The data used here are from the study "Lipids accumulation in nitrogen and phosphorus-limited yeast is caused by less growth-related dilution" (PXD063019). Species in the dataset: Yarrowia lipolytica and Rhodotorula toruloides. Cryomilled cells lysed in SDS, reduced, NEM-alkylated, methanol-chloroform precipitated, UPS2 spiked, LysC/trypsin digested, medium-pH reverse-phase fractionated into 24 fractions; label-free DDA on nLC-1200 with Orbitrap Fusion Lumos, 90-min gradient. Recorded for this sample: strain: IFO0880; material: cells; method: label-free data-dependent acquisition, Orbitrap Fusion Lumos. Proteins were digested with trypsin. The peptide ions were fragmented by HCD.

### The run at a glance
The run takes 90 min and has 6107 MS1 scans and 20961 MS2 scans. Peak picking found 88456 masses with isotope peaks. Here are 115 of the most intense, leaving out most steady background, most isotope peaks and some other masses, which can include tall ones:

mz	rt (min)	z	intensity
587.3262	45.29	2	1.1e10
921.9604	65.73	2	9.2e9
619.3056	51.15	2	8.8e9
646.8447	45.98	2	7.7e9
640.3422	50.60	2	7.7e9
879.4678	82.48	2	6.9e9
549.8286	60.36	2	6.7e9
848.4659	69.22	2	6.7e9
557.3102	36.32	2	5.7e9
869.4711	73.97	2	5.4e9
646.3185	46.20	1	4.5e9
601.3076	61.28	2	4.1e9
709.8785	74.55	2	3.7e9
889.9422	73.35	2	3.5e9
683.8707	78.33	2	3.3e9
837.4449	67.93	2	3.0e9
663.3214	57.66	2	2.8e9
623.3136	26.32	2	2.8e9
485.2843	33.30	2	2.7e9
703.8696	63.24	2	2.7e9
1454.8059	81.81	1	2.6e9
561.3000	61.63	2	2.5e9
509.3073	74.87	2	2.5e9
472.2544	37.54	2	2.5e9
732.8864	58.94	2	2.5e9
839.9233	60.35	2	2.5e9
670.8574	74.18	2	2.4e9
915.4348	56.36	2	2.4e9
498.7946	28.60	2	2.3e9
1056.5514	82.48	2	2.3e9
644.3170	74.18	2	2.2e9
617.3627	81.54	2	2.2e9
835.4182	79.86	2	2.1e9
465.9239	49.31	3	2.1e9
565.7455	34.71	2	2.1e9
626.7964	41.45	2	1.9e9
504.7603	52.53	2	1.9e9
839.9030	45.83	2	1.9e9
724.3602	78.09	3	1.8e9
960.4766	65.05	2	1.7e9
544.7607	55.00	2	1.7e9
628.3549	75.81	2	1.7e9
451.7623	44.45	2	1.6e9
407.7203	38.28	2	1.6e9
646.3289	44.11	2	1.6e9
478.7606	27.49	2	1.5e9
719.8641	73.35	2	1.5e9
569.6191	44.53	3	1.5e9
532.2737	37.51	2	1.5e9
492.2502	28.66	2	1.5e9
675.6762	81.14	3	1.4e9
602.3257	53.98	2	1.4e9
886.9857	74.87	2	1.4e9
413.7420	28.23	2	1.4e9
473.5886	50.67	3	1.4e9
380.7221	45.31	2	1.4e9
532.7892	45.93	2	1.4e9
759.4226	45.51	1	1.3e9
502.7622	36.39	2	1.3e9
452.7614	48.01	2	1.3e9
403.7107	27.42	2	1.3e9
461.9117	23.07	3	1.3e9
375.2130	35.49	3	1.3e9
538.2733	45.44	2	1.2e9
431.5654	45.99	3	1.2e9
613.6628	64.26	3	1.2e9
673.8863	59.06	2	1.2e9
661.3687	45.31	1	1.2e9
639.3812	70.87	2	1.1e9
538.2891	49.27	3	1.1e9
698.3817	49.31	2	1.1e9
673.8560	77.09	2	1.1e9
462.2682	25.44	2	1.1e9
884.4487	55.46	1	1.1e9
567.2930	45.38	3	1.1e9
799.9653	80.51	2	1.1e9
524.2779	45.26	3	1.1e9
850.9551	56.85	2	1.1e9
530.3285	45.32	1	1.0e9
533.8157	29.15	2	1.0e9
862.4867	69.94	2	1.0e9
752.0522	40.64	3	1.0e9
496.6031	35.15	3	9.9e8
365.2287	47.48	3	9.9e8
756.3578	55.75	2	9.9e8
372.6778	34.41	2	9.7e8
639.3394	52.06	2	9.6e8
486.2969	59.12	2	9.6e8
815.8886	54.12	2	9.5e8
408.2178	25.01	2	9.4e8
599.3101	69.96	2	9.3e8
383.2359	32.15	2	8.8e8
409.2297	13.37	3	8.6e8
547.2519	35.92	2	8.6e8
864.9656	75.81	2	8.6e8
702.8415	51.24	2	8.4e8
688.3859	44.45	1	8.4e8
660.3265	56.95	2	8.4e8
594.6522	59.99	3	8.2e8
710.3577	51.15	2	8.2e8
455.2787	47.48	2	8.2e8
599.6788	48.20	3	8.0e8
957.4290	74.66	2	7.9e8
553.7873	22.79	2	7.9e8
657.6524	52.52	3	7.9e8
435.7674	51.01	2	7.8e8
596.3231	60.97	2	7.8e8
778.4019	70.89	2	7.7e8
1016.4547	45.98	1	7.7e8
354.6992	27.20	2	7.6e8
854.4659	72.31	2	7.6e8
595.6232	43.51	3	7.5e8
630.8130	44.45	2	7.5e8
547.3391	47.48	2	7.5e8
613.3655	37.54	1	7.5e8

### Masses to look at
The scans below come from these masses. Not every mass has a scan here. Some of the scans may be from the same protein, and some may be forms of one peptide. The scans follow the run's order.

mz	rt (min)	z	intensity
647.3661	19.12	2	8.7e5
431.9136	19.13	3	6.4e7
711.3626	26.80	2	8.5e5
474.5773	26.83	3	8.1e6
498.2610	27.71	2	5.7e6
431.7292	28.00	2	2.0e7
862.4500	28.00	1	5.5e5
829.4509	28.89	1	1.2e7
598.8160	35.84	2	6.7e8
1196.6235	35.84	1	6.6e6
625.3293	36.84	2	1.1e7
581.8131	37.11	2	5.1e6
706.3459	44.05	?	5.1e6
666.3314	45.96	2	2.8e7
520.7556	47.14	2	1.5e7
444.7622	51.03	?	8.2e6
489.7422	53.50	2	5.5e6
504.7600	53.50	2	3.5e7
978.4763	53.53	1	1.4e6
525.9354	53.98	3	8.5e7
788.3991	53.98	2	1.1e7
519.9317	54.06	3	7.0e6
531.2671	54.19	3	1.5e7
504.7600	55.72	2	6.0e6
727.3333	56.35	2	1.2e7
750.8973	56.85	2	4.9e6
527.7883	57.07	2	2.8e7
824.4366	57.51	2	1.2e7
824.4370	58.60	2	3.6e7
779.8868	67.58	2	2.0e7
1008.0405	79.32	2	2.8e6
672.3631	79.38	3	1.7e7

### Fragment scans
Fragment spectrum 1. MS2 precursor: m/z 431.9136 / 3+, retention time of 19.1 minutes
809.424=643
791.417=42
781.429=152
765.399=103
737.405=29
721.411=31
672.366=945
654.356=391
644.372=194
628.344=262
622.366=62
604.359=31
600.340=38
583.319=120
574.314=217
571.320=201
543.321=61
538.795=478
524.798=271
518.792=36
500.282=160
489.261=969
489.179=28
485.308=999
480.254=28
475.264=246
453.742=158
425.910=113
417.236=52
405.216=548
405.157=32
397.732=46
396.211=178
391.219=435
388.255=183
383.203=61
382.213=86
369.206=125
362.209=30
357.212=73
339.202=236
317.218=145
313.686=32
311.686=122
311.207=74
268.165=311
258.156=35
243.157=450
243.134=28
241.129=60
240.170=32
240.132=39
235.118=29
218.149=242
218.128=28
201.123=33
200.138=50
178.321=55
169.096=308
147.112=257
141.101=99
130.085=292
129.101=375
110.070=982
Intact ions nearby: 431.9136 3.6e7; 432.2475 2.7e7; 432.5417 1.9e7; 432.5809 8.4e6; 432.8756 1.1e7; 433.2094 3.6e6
Candidates:
  TRLEATHPAVAK [secure, 99%]
From: Eukaryotic translation initiation factor 3 subunit H (FGENESH: predicted gene_1.383, A0A0K3C769)
Explained peaks:
y1+: 147.112
y2+: 218.149
y3+: 317.218
y4+: 388.255
y5+: 485.308
y5++: 243.157
y6+: 622.366
y6++: 311.686
y7++: 362.209
y8++: 397.732
y10++: 518.792
b2+: 258.156
b4+: 500.282
b5+: 571.320
b6+: 672.366
b7+: 809.424
b7++: 405.216
b8++: 453.742
b9++: 489.261
b10++: 538.795
b11++: 574.314
y1-H2O+: 129.101
y1-NH3+: 130.085
y2-H2O+: 200.138
y2-NH3+: 201.123
b2-NH3+: 241.129
b6-H2O+: 654.356
b7-H2O+: 791.417
b7-H2O++: 396.211
b9-H2O++: 480.254
a5+: 543.321
a6+: 644.372
a7+: 781.429
precursor-H2O+++: 425.910
int(PA-CO): 141.101
int(PA): 169.096
int(HP): 235.118
int(LE): 243.134
int(PAV): 268.165
int(PAVA): 339.202
imm(H): 110.070

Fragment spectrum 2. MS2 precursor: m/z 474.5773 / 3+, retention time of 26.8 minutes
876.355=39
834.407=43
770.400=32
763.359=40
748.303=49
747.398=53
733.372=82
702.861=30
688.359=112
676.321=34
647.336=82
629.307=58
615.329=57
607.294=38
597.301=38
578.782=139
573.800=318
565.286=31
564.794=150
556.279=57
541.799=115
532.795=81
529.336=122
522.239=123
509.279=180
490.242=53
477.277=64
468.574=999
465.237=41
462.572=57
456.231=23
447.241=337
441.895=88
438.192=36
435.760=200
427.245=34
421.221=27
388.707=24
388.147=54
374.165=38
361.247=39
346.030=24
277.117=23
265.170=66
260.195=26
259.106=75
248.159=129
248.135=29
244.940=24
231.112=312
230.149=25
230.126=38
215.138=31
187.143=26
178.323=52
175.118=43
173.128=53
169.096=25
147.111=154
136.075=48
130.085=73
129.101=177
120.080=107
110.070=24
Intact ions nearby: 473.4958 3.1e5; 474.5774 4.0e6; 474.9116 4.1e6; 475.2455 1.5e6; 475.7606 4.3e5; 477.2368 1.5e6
Candidates:
  QFEM(ox)GRQPALTK [secure, 99%]
From: 40S ribosomal protein S8 (RHTO0S_10e04632g, A0A061BDN5)
Explained peaks:
y1+: 147.111
y2+: 248.159
y3+: 361.247
y5+: 529.336
y5++: 265.170
y8++: 435.760
y9++: 509.279
y10++: 573.800
y11++: 647.336
y1-H2O+: 129.101
y1-NH3+: 130.085
y2-H2O+: 230.149
y8-NH3++: 427.245
y9-CH4SO++: 477.277
y10-CH4SO++: 541.799
y10-H2O++: 564.794
y10-NH3++: 565.286
b2-NH3+: 259.106
b3-NH3+: 388.147
b6-NH3+: 748.303
b6-H2O++: 374.165
b7-NH3+: 876.355
b7-H2O++: 438.192
b9-H2O++: 522.239
b10-H2O++: 578.782
b11-H2O++: 629.307
a2+: 248.135
precursor-H2O+++: 468.574
int(PA): 169.096
int(LT-CO): 187.143
int(LT): 215.138
int(FE): 277.117
imm(F): 120.080

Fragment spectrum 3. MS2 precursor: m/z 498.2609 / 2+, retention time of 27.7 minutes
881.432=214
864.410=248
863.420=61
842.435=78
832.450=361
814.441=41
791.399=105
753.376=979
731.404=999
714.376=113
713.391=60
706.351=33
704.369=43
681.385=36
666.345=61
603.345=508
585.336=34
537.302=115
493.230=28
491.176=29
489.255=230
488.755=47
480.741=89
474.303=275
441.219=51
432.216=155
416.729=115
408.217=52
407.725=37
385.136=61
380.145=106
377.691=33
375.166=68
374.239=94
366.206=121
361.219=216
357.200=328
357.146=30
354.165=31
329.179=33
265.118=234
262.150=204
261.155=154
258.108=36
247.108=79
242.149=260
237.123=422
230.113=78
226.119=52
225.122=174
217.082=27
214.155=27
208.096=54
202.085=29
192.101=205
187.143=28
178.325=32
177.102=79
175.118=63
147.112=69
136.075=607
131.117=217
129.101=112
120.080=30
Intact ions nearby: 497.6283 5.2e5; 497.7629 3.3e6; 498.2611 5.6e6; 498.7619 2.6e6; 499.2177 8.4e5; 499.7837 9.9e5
Candidates:
  YTQQ(deam)LVSR [secure, 99%]
From: Eukaryotic translation initiation factor 3 subunit H (FGENESH: predicted gene_1.383, A0A0K3C769)
Explained peaks:
y1+: 175.118
y2+: 262.150
y3+: 361.219
y4+: 474.303
y5+: 603.345
y6+: 731.404
y6++: 366.206
y7+: 832.450
y7++: 416.729
b2+: 265.118
y5-H2O+: 585.336
y6-H2O+: 713.391
y6-NH3+: 714.376
y6-H2O++: 357.200
y7-H2O+: 814.441
y7-H2O++: 407.725
y7-NH3++: 408.217
b2-H2O+: 247.108
b3-H2O+: 375.166
a2+: 237.123
precursor-H2O++: 489.255
int(TQ): 230.113
int(QQ(deam)): 258.108
imm(Y): 136.075

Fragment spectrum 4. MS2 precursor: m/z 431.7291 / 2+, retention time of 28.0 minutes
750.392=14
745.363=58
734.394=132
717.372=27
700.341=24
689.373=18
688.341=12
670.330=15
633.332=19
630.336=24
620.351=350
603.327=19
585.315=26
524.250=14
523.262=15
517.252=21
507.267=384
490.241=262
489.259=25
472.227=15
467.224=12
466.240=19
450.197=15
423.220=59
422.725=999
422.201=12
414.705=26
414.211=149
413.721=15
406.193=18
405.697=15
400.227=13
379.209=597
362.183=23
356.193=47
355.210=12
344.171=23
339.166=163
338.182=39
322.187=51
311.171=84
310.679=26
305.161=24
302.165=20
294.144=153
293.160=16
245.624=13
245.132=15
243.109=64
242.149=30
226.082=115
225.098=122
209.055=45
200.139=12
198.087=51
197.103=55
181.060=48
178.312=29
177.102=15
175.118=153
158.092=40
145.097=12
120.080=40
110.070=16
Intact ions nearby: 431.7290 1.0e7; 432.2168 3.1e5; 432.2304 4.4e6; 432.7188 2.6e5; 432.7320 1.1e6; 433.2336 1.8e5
Candidates:
  QNLQGFR [secure, 99%]
From: Protein transport protein SFT2 (AAT19DRAFT_10520, A0A2S9ZYZ5)
Explained peaks:
y1+: 175.118
y2+: 322.187
y3+: 379.209
y4+: 507.267
y5+: 620.351
y5++: 310.679
y6+: 734.394
b2+: 243.109
b3+: 356.193
b6+: 688.341
y1-NH3+: 158.092
y2-NH3+: 305.161
y3-NH3+: 362.183
y4-H2O+: 489.259
y4-NH3+: 490.241
y4-NH3++: 245.624
y5-NH3+: 603.327
y5-NH3++: 302.165
y6-NH3+: 717.372
b2-H2O+: 225.098
b2-NH3+: 226.082
b3-H2O+: 338.182
b3-NH3+: 339.166
b4-H2O+: 466.240
b4-NH3+: 467.224
b5-H2O+: 523.262
b5-NH3+: 524.250
b6-H2O+: 670.330
precursor-H2O++: 422.725
precursor-NH3++: 423.220
int(LQ): 242.149
imm(F): 120.080

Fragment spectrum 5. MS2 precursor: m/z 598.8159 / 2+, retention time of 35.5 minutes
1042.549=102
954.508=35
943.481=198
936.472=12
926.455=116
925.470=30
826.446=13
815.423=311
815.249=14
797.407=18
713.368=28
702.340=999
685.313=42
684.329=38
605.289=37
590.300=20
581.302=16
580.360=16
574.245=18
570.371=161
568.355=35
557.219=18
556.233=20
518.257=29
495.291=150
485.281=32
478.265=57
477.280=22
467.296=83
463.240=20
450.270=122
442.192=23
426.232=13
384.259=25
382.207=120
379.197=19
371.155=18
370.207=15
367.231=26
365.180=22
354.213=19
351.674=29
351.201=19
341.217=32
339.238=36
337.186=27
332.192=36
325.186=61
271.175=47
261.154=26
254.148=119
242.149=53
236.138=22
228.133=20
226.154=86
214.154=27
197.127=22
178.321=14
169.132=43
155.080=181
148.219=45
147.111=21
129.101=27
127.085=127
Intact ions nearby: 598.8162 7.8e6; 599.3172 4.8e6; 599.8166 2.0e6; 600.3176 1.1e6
Candidates:
  GPVQLPSGEANK [secure, 99%]
From: Eukaryotic translation initiation factor 3 subunit H (FGENESH: predicted gene_1.383, A0A0K3C769)
Explained peaks:
y1+: 147.111
y2+: 261.154
y3+: 332.192
y5+: 518.257
y6+: 605.289
y7+: 702.340
y7++: 351.674
y8+: 815.423
y9+: 943.481
y10+: 1042.549
b2+: 155.080
b3+: 254.148
b4+: 382.207
b5+: 495.291
b10+: 936.472
y1-H2O+: 129.101
y7-H2O+: 684.329
y7-NH3+: 685.313
y8-H2O+: 797.407
y9-H2O+: 925.470
y9-NH3+: 926.455
y9-H2O++: 463.240
b3-H2O+: 236.138
b4-NH3+: 365.180
b5-H2O+: 477.280
b5-NH3+: 478.265
a2+: 127.085
a3+: 226.154
a4+: 354.213
a5+: 467.296
precursor-NH3++: 590.300
int(PV-CO): 169.132
int(PV): 197.127
int(QL-CO): 214.154
int(VQ): 228.133
int(QL): 242.149
int(PVQ): 325.186
int(VQL): 341.217
int(PSGE): 371.155
int(QLPS): 426.232
int(PSGEA): 442.192
int(PSGEAN): 556.233

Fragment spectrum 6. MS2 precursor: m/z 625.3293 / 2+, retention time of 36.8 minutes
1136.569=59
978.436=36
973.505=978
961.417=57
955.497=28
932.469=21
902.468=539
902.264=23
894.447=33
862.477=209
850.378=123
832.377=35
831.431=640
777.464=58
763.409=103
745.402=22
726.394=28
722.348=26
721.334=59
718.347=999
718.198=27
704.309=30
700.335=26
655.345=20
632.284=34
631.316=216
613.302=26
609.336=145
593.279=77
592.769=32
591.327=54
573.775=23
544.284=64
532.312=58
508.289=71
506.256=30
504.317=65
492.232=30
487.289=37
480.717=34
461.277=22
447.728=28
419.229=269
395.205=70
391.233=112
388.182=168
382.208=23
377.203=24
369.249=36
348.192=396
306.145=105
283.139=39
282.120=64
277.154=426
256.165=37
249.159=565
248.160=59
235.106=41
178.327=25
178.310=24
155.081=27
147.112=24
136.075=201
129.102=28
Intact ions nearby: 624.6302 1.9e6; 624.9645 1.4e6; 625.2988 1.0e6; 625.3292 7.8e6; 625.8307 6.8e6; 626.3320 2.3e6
Candidates:
  LYAAISSRPGQS [secure, 99%]
From: 40S ribosomal protein S8 (RHTO0S_10e04632g, A0A061BDN5)
Explained peaks:
y4+: 388.182
y5+: 544.284
y6+: 631.316
y7+: 718.347
y8+: 831.431
y9+: 902.468
y10+: 973.505
y11+: 1136.569
b2+: 277.154
b3+: 348.192
b4+: 419.229
b5+: 532.312
b8+: 862.477
y6-H2O+: 613.302
y7-H2O+: 700.335
y10-H2O+: 955.497
a2+: 249.159
a4+: 391.233
a5+: 504.317
int(PG): 155.081
int(YA): 235.106
int(AAI): 256.165
int(PGQ): 283.139
int(YAA): 306.145
imm(Y): 136.075

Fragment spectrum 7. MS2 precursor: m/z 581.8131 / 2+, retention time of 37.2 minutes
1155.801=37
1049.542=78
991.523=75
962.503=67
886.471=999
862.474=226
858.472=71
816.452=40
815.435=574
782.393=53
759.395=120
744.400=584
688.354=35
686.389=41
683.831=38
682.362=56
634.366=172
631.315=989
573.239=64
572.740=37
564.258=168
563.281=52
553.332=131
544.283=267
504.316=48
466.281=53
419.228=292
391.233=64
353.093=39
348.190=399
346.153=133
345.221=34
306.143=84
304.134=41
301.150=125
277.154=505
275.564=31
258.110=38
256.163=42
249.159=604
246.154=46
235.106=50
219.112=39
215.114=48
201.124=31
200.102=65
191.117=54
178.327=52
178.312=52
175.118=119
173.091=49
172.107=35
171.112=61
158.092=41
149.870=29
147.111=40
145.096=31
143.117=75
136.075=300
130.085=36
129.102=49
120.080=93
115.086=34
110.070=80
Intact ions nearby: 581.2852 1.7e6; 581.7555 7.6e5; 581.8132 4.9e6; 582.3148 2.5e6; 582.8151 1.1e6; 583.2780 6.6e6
Compared with scan 6, the neutral mass is about 87.03 Da lighter. Recurring here: that scan's b2+, b3+, b4+ and b8+. Moved by the same mass: that scan's y4+ to 301.150 (y3+ here), y6+ to 544.283 (y5+ here), y7+ to 631.315 (y6+ here), y8+ to 744.400 (y7+ here), y9+ to 815.435 (y8+ here).
Candidates:
  LYAAISSRPGQ [secure, 99%]
From: 40S ribosomal protein S8 (RHTO0S_10e04632g, A0A061BDN5)
Explained peaks:
y3+: 301.150
y5+: 544.283
y6+: 631.315
y7+: 744.400
y8+: 815.435
y9+: 886.471
y10+: 1049.542
b2+: 277.154
b3+: 348.190
b4+: 419.228
b8+: 862.474
a2+: 249.159
a4+: 391.233
int(IS): 201.124
int(YA): 235.106
int(AAI): 256.163
int(YAA): 306.143
imm(Y): 136.075

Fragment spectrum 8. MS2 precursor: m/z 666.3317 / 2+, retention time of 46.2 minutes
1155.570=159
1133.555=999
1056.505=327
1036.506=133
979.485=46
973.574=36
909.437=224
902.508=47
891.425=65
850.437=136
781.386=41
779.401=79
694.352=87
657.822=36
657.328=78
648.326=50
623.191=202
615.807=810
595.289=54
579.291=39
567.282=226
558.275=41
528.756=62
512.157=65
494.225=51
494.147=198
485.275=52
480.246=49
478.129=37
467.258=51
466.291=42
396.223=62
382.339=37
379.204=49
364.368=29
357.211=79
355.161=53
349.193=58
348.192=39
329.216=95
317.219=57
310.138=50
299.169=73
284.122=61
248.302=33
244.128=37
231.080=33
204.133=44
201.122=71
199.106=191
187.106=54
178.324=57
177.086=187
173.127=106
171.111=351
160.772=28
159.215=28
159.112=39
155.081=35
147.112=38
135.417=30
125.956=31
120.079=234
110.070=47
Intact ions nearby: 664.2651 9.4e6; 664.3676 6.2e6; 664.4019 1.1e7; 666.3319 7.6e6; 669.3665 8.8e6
Candidates:
  TVQEHVSQFVSA [probable, 95%]
From: ATP synthase subunit alpha (AAT19DRAFT_16359, A0A2T0A358)
Explained peaks:
y2+: 177.086
y11++: 615.807
b2+: 201.122
b5+: 595.289
b6+: 694.352
b7+: 781.386
b8+: 909.437
b9+: 1056.505
b9++: 528.756
b10+: 1155.570
b8-H2O+: 891.425
a2+: 173.127
a5+: 567.282
precursor-H2O++: 657.328
precursor-NH3++: 657.822
imm(H): 110.070
imm(F): 120.079

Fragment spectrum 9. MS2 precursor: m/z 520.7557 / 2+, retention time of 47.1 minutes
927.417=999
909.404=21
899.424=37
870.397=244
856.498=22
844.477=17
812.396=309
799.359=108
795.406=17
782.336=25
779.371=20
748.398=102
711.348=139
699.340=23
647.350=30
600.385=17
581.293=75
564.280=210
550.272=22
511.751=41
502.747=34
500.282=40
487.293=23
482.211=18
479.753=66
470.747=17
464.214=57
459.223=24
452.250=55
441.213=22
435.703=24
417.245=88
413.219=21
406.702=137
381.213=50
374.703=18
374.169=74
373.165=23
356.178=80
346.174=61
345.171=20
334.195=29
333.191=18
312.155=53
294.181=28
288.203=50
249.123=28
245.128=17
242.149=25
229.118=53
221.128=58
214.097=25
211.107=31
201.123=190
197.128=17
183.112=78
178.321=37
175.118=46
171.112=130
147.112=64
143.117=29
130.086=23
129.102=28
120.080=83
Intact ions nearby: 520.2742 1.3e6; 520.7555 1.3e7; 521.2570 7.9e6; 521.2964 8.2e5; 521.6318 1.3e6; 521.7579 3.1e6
Candidates:
  IGAW(diox)EASFK [probable, 90%]
From: ATP synthase subunit alpha (AAT19DRAFT_16359, A0A2T0A358)
Explained peaks:
y1+: 147.112
y2+: 294.181
y3+: 381.213
y4+: 452.250
y5+: 581.293
y6+: 799.359
y7+: 870.397
y7++: 435.703
y8+: 927.417
y8++: 464.214
b2+: 171.112
b3+: 242.149
y1-H2O+: 129.102
y1-NH3+: 130.086
y6-NH3+: 782.336
y8-H2O+: 909.404
a2+: 143.117
precursor-H2O++: 511.751
imm(F): 120.080

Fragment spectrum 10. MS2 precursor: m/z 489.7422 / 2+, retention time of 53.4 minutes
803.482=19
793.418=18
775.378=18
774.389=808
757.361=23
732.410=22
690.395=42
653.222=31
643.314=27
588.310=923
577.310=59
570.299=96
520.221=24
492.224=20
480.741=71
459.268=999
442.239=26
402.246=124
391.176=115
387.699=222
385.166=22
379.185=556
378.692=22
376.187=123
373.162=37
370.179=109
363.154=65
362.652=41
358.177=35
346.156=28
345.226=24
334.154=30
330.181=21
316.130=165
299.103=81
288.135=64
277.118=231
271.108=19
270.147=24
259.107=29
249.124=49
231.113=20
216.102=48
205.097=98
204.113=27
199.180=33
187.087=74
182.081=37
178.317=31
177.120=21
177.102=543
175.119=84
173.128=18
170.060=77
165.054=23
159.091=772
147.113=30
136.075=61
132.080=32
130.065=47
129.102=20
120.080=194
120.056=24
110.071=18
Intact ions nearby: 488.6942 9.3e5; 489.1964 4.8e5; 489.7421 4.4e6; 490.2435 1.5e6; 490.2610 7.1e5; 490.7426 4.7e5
Candidates:
  GFWEGGGLR [secure, 99%]
From: Mitochondrial carrier domain-containing protein (AAT19DRAFT_8434, A0A2T0AH89)
Explained peaks:
y1+: 175.119
y3+: 345.226
y4+: 402.246
y5+: 459.268
y6+: 588.310
y7+: 774.389
y7++: 387.699
b2+: 205.097
b3+: 391.176
b4+: 520.221
y5-NH3+: 442.239
y6-H2O+: 570.299
y7-NH3+: 757.361
y7-H2O++: 378.692
y7-NH3++: 379.185
b2-H2O+: 187.087
b3-H2O+: 373.162
a2+: 177.102
a4+: 492.224
precursor-H2O++: 480.741
int(WE-CO): 288.135
int(WE): 316.130
int(FW): 334.154
imm(F): 120.080
imm(W): 159.091

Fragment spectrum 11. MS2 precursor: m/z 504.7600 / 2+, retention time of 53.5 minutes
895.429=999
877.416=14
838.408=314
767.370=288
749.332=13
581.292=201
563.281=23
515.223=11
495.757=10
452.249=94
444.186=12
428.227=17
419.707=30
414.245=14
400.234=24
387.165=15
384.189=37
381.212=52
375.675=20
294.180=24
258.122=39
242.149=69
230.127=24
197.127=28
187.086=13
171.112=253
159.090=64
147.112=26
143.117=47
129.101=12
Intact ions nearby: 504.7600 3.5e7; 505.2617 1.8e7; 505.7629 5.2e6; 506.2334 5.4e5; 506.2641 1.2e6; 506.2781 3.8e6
Against scan 9, the neutral mass is about 31.99 Da lighter. Recurring here: that scan's b2+, b3+, y1+, y2+, y3+, y4+ and y5+. Moved by the same mass, divided by the ion's charge: scan 9's y6+ to 767.370, y7+ to 838.408, y7++ to 419.707, y8+ to 895.429.
Candidates:
  IGAWEASFK [secure, 99%]
From: ATP synthase subunit alpha (AAT19DRAFT_16359, A0A2T0A358)
Explained peaks:
y1+: 147.112
y2+: 294.180
y3+: 381.212
y4+: 452.249
y5+: 581.292
y6+: 767.370
y6++: 384.189
y7+: 838.408
y7++: 419.707
y8+: 895.429
b2+: 171.112
b3+: 242.149
b4+: 428.227
y1-H2O+: 129.101
y5-H2O+: 563.281
y6-NH3++: 375.675
y8-H2O+: 877.416
a2+: 143.117
a4+: 400.234
precursor-H2O++: 495.757
int(AW-CO): 230.127
int(AW): 258.122
int(AWE): 387.165
int(GAWE): 444.186
imm(W): 159.090

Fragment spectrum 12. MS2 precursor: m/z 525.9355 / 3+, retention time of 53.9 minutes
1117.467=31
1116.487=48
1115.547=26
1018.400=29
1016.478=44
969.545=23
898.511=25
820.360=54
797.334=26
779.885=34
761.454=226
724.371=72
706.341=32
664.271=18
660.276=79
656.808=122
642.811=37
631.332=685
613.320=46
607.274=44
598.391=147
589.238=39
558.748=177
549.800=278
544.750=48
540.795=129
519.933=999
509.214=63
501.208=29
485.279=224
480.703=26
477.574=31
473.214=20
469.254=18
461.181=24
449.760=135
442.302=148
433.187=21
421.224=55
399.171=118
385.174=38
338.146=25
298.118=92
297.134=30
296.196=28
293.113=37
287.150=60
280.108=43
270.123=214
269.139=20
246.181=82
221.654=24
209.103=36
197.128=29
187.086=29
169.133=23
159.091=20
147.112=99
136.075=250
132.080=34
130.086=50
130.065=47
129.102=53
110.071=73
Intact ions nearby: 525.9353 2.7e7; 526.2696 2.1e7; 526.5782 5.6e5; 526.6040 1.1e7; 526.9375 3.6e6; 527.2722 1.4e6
Candidates:
  QWYEAHYGVPVVK [secure, 99%]
From: 40S ribosomal protein S8 (RHTO0S_10e04632g, A0A061BDN5)
Explained peaks:
y1+: 147.112
y2+: 246.181
y4+: 442.302
y4++: 221.654
y6+: 598.391
y7+: 761.454
y8+: 898.511
y8++: 449.760
y9+: 969.545
y9++: 485.279
y10++: 549.800
y11++: 631.332
y11+++: 421.224
y12++: 724.371
y1-H2O+: 129.102
y1-NH3+: 130.086
y10-H2O++: 540.795
b2-H2O+: 297.134
b2-NH3+: 298.118
b3-NH3+: 461.181
b4-H2O+: 589.238
b5-H2O+: 660.276
b6-H2O+: 797.334
b6-H2O++: 399.171
b7-H2O++: 480.703
b8-NH3+: 1018.400
b8-H2O++: 509.214
b9-H2O+: 1116.487
b9-NH3+: 1117.467
b9-H2O++: 558.748
b10-H2O++: 607.274
b11-H2O++: 656.808
b12-H2O++: 706.341
a2+: 287.150
precursor-H2O+++: 519.933
int(VP-CO): 169.133
int(VP): 197.128
int(AH): 209.103
int(YE): 293.113
int(VPV): 296.196
int(EAH): 338.146
int(YEAH): 501.208
imm(H): 110.071
imm(Y): 136.075
imm(W): 159.091

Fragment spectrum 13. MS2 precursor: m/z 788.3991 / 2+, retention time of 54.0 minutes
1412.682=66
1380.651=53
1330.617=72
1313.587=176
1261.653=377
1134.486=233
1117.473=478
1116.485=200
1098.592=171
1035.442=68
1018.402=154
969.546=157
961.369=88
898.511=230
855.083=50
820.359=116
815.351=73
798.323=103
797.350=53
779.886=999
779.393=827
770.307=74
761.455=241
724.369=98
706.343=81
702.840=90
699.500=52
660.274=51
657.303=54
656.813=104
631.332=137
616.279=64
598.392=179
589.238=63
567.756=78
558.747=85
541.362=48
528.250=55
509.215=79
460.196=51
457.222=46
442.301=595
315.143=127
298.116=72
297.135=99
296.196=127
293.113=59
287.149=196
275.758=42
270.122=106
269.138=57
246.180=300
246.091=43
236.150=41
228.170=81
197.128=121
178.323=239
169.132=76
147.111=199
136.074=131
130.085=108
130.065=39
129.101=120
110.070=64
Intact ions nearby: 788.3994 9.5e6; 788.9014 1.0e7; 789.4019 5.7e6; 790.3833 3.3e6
Same neutral mass as scan 12, at another charge and at about the same time. Recurring here: that scan's y2+, y4+, y6+, y7+, y8+, y9+, y11++ and y12++.
Candidates:
  QWYEAHYGVPVVK [secure, 99%]
From: 40S ribosomal protein S8 (RHTO0S_10e04632g, A0A061BDN5)
Explained peaks:
y1+: 147.111
y2+: 246.180
y4+: 442.301
y5+: 541.362
y6+: 598.392
y7+: 761.455
y8+: 898.511
y9+: 969.546
y10+: 1098.592
y11+: 1261.653
y11++: 631.332
y12++: 724.369
b2+: 315.143
b6+: 815.351
b8+: 1035.442
b9+: 1134.486
b9++: 567.756
b10++: 616.279
b11+: 1330.617
y1-H2O+: 129.101
y1-NH3+: 130.085
y2-H2O+: 228.170
b2-H2O+: 297.135
b2-NH3+: 298.116
b3-H2O+: 460.196
b4-H2O+: 589.238
b5-H2O+: 660.274
b6-NH3+: 798.323
b7-NH3+: 961.369
b8-NH3+: 1018.402
b8-H2O++: 509.215
b9-H2O+: 1116.485
b9-NH3+: 1117.473
b9-H2O++: 558.747
b11-NH3+: 1313.587
b11-H2O++: 656.813
b11-NH3++: 657.303
b12-H2O++: 706.343
a2+: 287.149
precursor-H2O++: 779.393
precursor-NH3++: 779.886
int(VP-CO): 169.132
int(VP): 197.128
int(YE): 293.113
int(VPV): 296.196
imm(H): 110.070
imm(Y): 136.074

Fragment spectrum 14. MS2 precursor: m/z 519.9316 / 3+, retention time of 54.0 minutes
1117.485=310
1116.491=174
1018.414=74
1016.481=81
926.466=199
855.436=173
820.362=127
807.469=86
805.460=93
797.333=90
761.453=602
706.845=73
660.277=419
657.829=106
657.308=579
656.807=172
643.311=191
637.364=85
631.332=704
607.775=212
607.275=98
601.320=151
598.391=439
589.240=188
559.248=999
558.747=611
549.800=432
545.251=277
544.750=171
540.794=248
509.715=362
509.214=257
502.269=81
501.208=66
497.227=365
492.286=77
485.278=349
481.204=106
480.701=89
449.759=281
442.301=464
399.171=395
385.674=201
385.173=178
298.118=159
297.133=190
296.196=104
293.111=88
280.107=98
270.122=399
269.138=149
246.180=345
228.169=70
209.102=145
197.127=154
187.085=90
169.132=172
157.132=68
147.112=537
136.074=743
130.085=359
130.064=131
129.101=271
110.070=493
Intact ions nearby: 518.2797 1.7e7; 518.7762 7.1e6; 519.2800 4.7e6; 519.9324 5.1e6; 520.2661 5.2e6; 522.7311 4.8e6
Candidates: no peptide assigned

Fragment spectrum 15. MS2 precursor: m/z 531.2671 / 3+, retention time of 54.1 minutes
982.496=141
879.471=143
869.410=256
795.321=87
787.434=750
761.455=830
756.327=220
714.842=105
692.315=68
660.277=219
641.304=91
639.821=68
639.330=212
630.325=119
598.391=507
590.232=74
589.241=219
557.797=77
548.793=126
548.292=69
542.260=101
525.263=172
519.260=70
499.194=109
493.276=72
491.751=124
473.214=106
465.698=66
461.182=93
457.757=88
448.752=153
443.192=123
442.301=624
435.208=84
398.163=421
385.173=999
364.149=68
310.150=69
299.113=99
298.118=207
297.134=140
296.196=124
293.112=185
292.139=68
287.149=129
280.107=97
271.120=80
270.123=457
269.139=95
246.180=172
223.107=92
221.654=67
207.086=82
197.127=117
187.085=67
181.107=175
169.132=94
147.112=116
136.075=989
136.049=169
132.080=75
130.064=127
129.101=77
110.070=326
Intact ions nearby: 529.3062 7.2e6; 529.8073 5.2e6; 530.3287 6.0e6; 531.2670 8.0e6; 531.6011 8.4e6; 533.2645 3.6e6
Against scan 12, this peptide measures about 15.99 Da heavier. Recurring here: that scan's y1+, y2+, y4+, y4++, y6+ and y7+. Moved by the same mass, divided by the ion's charge: that scan's y8++ to 457.757, y9++ to 493.276, y10++ to 557.797, y11++ to 639.330.
Candidates:
  QWYEAH(ox)YGVPVVK [probable, 90%]
From: 40S ribosomal protein S8 (RHTO0S_10e04632g, A0A061BDN5)
Explained peaks:
y1+: 147.112
y2+: 246.180
y4+: 442.301
y4++: 221.654
y6+: 598.391
y7+: 761.455
y8++: 457.757
y9++: 493.276
y10++: 557.797
y11++: 639.330
y1-H2O+: 129.101
y10-H2O++: 548.793
y11-H2O++: 630.325
b2-H2O+: 297.134
b2-NH3+: 298.118
b3-NH3+: 461.182
b4-H2O+: 589.241
b5-H2O+: 660.277
a2+: 287.149
precursor-H2O+++: 525.263
int(VP-CO): 169.132
int(VP): 197.127
int(YE): 293.112
int(VPV): 296.196
int(YEA): 364.149
int(H(ox)YGV): 473.214
imm(H): 110.070
imm(Y): 136.075

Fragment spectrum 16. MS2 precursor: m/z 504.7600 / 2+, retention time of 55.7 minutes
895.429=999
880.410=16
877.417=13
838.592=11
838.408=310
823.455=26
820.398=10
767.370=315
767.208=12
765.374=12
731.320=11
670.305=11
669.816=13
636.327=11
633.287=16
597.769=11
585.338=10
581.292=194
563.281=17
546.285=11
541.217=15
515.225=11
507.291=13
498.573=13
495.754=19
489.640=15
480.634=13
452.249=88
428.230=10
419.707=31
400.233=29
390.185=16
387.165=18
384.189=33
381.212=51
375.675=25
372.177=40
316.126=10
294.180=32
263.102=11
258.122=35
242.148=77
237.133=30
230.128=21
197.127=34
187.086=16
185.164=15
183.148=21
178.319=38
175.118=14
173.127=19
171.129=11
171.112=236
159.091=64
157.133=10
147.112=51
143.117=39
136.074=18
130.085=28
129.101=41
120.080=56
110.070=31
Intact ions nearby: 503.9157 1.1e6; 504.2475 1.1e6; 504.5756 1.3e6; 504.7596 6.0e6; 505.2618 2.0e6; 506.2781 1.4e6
Same precursor as scan 11, but 2 min later. Recurring here: that scan's y3+, y4+, y5+, y6+, y6++, y7+, y7++ and y8+.
Candidates:
  IGAWEASFK [secure, 99%]
From: ATP synthase subunit alpha (AAT19DRAFT_16359, A0A2T0A358)
Explained peaks:
y1+: 147.112
y2+: 294.180
y3+: 381.212
y4+: 452.249
y5+: 581.292
y6+: 767.370
y6++: 384.189
y7+: 838.408
y7++: 419.707
y8+: 895.429
b2+: 171.112
b3+: 242.148
b4+: 428.230
y1-H2O+: 129.101
y1-NH3+: 130.085
y5-H2O+: 563.281
y6-NH3++: 375.675
y7-H2O+: 820.398
y8-H2O+: 877.417
a2+: 143.117
a4+: 400.233
precursor-H2O++: 495.754
int(AW-CO): 230.128
int(AW): 258.122
int(WE): 316.126
int(AWE): 387.165
imm(F): 120.080
imm(W): 159.091

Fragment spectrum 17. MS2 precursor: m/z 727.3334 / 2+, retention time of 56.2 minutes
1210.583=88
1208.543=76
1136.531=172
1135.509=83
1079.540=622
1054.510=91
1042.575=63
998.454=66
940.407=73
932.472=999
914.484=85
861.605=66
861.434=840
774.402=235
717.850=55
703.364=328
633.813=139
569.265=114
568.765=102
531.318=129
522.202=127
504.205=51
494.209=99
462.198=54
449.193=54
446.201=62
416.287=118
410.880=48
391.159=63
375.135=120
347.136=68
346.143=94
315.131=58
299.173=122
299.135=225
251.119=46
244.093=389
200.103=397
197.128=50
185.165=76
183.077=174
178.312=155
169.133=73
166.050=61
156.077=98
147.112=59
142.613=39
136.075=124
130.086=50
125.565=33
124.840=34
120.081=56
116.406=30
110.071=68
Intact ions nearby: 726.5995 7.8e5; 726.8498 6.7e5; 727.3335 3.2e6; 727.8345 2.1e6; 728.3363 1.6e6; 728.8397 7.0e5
Candidates:
  AGDMFASAGDDGLVK [secure, 99%]
From: Probable cytosolic iron-sulfur protein assembly protein 1 (FGENESH: predicted gene_3.421, A0A0K3C8P4)
Explained peaks:
y1+: 147.112
y4+: 416.287
y5+: 531.318
y7+: 703.364
y8+: 774.402
y9+: 861.434
y10+: 932.472
y11+: 1079.540
y12+: 1210.583
b3+: 244.093
b4+: 375.135
b5+: 522.202
y1-NH3+: 130.086
a5+: 494.209
imm(F): 120.081

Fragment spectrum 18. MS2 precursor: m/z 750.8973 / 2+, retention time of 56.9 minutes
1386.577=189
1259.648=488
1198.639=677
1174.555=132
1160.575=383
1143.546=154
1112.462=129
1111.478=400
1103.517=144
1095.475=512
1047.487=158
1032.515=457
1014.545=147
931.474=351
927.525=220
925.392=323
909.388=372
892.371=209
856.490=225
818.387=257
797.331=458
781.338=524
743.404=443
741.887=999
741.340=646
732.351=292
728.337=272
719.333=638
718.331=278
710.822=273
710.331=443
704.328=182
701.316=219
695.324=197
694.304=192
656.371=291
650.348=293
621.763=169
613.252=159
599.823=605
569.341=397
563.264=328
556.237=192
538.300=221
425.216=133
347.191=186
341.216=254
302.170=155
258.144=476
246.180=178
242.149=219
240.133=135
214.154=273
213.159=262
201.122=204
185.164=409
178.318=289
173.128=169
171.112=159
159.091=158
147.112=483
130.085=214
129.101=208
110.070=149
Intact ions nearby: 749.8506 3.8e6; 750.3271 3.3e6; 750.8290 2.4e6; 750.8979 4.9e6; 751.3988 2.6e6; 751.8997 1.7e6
Candidates:
  QLVQTLEENDALK [secure, 99%]
From: ATP synthase subunit alpha (AAT19DRAFT_16359, A0A2T0A358)
Explained peaks:
y1+: 147.112
y7+: 818.387
y8+: 931.474
y9+: 1032.515
y10+: 1160.575
y11+: 1259.648
b2+: 242.149
b3+: 341.216
y1-H2O+: 129.101
y1-NH3+: 130.085
y10-NH3+: 1143.546
a2+: 214.154
precursor-H2O++: 741.887

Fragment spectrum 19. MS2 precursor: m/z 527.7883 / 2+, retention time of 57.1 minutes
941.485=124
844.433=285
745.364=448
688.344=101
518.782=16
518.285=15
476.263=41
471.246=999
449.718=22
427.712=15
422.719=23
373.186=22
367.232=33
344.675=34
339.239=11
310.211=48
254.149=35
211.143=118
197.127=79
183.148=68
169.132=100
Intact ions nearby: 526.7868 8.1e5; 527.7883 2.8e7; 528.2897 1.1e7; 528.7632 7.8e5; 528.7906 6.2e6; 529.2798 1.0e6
Candidates:
  IPVGPDMLGR [secure, 99%]
From: ATP synthase subunit alpha (AAT19DRAFT_16359, A0A2T0A358)
Explained peaks:
y4+: 476.263
y6+: 688.344
y6++: 344.675
y7+: 745.364
y7++: 373.186
y8+: 844.433
y8++: 422.719
y9+: 941.485
y9++: 471.246
b2+: 211.143
b3+: 310.211
b4+: 367.232
a2+: 183.148
a4+: 339.239
precursor-H2O++: 518.782
int(PV-CO): 169.132
int(PV): 197.127
int(PVG): 254.149

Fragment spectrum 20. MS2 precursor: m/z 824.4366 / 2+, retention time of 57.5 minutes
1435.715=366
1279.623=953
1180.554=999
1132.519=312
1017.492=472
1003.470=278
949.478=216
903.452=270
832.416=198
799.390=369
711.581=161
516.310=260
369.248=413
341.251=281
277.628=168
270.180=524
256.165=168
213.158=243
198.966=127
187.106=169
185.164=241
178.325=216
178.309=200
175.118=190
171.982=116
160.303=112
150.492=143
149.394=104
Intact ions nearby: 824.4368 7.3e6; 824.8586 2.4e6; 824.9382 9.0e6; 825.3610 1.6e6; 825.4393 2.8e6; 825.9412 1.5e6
Candidates:
  IVGVVYNASNN(deam)ELVR [probable, 85%]
  IVGVVYNASN(deam)NELVR [outside chance, 10%]
Too few site-determining ions to place the modification firmly.
From: 40S ribosomal protein S8 (RHTO0S_10e04632g, A0A061BDN5)
Explained peaks under the best match:
y1+: 175.118
y4+: 516.310
y7+: 832.416
y8+: 903.452
y9+: 1017.492
y10+: 1180.554
y11+: 1279.623
y13+: 1435.715
b2+: 213.158
b3+: 270.180
b4+: 369.248
a2+: 185.164
a4+: 341.251
int(VGV): 256.165

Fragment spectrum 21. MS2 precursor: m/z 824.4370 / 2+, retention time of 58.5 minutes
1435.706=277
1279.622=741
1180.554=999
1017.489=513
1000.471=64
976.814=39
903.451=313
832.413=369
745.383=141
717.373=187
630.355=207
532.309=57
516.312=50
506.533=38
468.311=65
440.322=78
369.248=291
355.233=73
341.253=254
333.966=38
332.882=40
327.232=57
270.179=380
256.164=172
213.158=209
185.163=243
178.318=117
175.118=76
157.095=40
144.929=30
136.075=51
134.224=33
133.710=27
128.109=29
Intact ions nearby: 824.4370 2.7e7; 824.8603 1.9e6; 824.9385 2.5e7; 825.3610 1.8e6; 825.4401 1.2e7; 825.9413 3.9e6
Same precursor as scan 20. A modification may sit on another residue here, which would move the fragments between the two sites. The peaks in common include scan 20's y1+, y4+, y7+, y8+, y9+, y10+, y11+ and y13+.
Candidates:
  IVGVVYNASN(deam)NELVR [probable, 95%]
From: 40S ribosomal protein S8 (RHTO0S_10e04632g, A0A061BDN5)
Explained peaks:
y1+: 175.118
y4+: 516.312
y5+: 630.355
y6+: 745.383
y7+: 832.413
y8+: 903.451
y9+: 1017.489
y10+: 1180.554
y11+: 1279.622
y13+: 1435.706
b2+: 213.158
b3+: 270.179
b4+: 369.248
b5+: 468.311
y9-NH3+: 1000.471
a2+: 185.163
a4+: 341.253
a5+: 440.322
int(VG): 157.095
int(VGV): 256.164
int(VGVV): 355.233
imm(Y): 136.075

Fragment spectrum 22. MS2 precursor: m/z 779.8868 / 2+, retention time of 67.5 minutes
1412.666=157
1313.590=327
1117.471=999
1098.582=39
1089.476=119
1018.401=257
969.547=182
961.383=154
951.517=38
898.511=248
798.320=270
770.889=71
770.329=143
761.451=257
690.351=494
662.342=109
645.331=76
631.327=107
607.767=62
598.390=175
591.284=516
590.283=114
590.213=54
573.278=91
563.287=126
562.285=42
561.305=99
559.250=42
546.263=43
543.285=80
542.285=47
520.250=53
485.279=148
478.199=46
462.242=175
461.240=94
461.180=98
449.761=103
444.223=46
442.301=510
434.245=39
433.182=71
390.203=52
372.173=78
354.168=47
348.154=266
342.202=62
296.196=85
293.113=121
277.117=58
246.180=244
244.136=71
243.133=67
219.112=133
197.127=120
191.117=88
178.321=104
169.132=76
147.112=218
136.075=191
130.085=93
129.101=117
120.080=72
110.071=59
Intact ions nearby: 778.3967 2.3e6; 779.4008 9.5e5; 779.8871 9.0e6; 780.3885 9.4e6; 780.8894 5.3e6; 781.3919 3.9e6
Compared with scan 13, this peptide measures about 17.02 Da lighter. Recurring here: scan 13's y2+, y4+, y6+, y7+, y8+, y9+, y10+ and y11++. Moved by the same mass, divided by the ion's charge: scan 13's b6+ to 798.320, b8+ to 1018.401, b9+ to 1117.471, b10++ to 607.767, b11+ to 1313.590.
Candidates:
  (pyro)-QWYEAHYGVPVVK [secure, 99%]
From: 40S ribosomal protein S8 (RHTO0S_10e04632g, A0A061BDN5)
Explained peaks:
y1+: 147.112
y2+: 246.180
y4+: 442.301
y6+: 598.390
y7+: 761.451
y8+: 898.511
y8++: 449.761
y9+: 969.547
y9++: 485.279
y10+: 1098.582
y11++: 631.327
b3+: 461.180
b4+: 590.213
b6+: 798.320
b7+: 961.383
b8+: 1018.401
b9+: 1117.471
b10++: 607.767
b11+: 1313.590
b12+: 1412.666
y1-H2O+: 129.101
y1-NH3+: 130.085
a3+: 433.182
a9+: 1089.476
precursor-H2O++: 770.889
int(VP-CO): 169.132
int(VP): 197.127
int(YE): 293.113
int(VPV): 296.196
imm(H): 110.071
imm(Y): 136.075

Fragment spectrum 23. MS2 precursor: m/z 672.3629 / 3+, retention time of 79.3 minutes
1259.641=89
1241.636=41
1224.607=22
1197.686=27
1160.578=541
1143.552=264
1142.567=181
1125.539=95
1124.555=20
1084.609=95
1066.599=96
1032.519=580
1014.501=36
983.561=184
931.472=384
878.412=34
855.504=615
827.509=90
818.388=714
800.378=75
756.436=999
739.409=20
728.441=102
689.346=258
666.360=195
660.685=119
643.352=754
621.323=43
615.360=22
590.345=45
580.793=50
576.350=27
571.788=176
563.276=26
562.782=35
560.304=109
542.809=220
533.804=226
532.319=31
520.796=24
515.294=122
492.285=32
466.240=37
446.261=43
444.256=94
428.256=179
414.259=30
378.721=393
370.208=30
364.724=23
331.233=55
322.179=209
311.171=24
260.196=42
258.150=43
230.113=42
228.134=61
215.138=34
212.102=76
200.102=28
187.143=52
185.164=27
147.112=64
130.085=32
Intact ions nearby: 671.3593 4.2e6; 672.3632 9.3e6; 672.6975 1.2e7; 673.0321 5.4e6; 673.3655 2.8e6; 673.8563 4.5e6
Relative to scan 18, the neutral mass is about 514.29 Da heavier. Shared peaks include that scan's y1+, y7+, y8+, y9+, y10+ and y11+. Moved by the same mass: that scan's b2+ to 756.436 (b7+ here), b3+ to 855.504 (b8+ here).
Candidates:
  RSTVAQLVQTLEENDALK [secure, 99%]
From: ATP synthase subunit alpha (AAT19DRAFT_16359, A0A2T0A358)
Explained peaks:
y1+: 147.112
y2+: 260.196
y3+: 331.233
y4+: 446.261
y5+: 560.304
y6+: 689.346
y7+: 818.388
y8+: 931.472
y8++: 466.240
y9+: 1032.519
y10+: 1160.578
y10++: 580.793
y11+: 1259.641
b4+: 444.256
b5+: 515.294
b5++: 258.150
b6+: 643.352
b6++: 322.179
b7+: 756.436
b7++: 378.721
b8+: 855.504
b8++: 428.256
b9+: 983.561
b9++: 492.285
b10+: 1084.609
b10++: 542.809
b11+: 1197.686
y1-NH3+: 130.085
y7-H2O+: 800.378
y9-H2O+: 1014.501
y10-H2O+: 1142.567
y10-NH3+: 1143.552
y10-H2O++: 571.788
y11-H2O+: 1241.636
y11-H2O++: 621.323
b7-NH3+: 739.409
b7-NH3++: 370.208
b10-H2O+: 1066.599
b10-H2O++: 533.804
b11-H2O++: 590.345
a6+: 615.360
a7+: 728.441
a8+: 827.509
precursor-H2O+++: 666.360
int(TL-CO): 187.143
int(AQ): 200.102
int(QT-H2O): 212.102
int(TL): 215.138
int(VQ): 228.134
int(QT): 230.113

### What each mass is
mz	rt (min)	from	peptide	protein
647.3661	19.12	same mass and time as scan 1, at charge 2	TRLEATHPAVAK	Eukaryotic translation initiation factor 3 subunit H (A0A0K3C769)
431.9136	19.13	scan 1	TRLEATHPAVAK	Eukaryotic translation initiation factor 3 subunit H (A0A0K3C769)
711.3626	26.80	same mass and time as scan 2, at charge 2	QFEM(ox)GRQPALTK	40S ribosomal protein S8 (A0A061BDN5)
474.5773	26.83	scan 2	QFEM(ox)GRQPALTK	40S ribosomal protein S8 (A0A061BDN5)
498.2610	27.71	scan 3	YTQQ(deam)LVSR	Eukaryotic translation initiation factor 3 subunit H (A0A0K3C769)
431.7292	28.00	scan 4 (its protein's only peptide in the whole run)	QNLQGFR	Protein transport protein SFT2 (A0A2S9ZYZ5) (rests on one peptide)
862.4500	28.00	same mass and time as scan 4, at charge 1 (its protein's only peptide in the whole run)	QNLQGFR	Protein transport protein SFT2 (A0A2S9ZYZ5) (rests on one peptide)
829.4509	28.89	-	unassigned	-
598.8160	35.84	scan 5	GPVQLPSGEANK	Eukaryotic translation initiation factor 3 subunit H (A0A0K3C769)
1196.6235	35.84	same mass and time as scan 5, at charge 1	GPVQLPSGEANK	Eukaryotic translation initiation factor 3 subunit H (A0A0K3C769)
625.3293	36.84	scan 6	LYAAISSRPGQS	40S ribosomal protein S8 (A0A061BDN5)
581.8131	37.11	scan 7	LYAAISSRPGQ	40S ribosomal protein S8 (A0A061BDN5)
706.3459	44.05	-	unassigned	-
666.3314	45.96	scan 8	TVQEHVSQFVSA	ATP synthase subunit alpha (A0A2T0A358)
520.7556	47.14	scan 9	IGAW(diox)EASFK	ATP synthase subunit alpha (A0A2T0A358)
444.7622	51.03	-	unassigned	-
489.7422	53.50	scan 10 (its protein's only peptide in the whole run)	GFWEGGGLR	Mitochondrial carrier domain-containing protein (A0A2T0AH89) (rests on one peptide)
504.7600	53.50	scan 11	IGAWEASFK	ATP synthase subunit alpha (A0A2T0A358)
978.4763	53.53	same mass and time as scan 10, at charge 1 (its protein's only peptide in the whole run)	GFWEGGGLR	Mitochondrial carrier domain-containing protein (A0A2T0AH89) (rests on one peptide)
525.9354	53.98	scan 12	QWYEAHYGVPVVK	40S ribosomal protein S8 (A0A061BDN5)
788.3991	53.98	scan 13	QWYEAHYGVPVVK	40S ribosomal protein S8 (A0A061BDN5)
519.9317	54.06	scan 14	unassigned	-
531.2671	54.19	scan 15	QWYEAH(ox)YGVPVVK	40S ribosomal protein S8 (A0A061BDN5)
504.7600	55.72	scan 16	IGAWEASFK	ATP synthase subunit alpha (A0A2T0A358)
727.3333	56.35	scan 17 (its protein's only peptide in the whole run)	AGDMFASAGDDGLVK	Probable cytosolic iron-sulfur protein assembly protein 1 (A0A0K3C8P4) (rests on one peptide)
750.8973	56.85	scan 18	QLVQTLEENDALK	ATP synthase subunit alpha (A0A2T0A358)
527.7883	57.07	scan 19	IPVGPDMLGR	ATP synthase subunit alpha (A0A2T0A358)
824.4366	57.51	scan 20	IVGVVYNASNN(deam)ELVR (site uncertain)	40S ribosomal protein S8 (A0A061BDN5)
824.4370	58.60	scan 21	IVGVVYNASN(deam)NELVR	40S ribosomal protein S8 (A0A061BDN5)
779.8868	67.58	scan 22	(pyro)-QWYEAHYGVPVVK	40S ribosomal protein S8 (A0A061BDN5)
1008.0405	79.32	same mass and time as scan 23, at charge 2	RSTVAQLVQTLEENDALK	ATP synthase subunit alpha (A0A2T0A358)
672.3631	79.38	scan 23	RSTVAQLVQTLEENDALK	ATP synthase subunit alpha (A0A2T0A358)

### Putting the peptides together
- Scans 1, 3 and 5: 3 peptides of Eukaryotic translation initiation factor 3 subunit H (FGENESH: predicted gene_1.383, A0A0K3C769). These scans cover residues 131-138, 199-210 and 357-368 of its 445 residues.
- Scans 2, 6, 7, 12, 13, 15, 20, 21 and 22: 5 peptides of 40S ribosomal protein S8 (RHTO0S_10e04632g, A0A061BDN5). These scans cover residues 26-37, 78-92, 111-123 and 171-182 of its 212 residues.
- Scans 8, 9, 11, 16, 18, 19 and 23: 5 peptides of ATP synthase subunit alpha (AAT19DRAFT_16359, A0A2T0A358). These scans cover residues 123-132, 236-253, 487-495 and 524-535 of its 535 residues.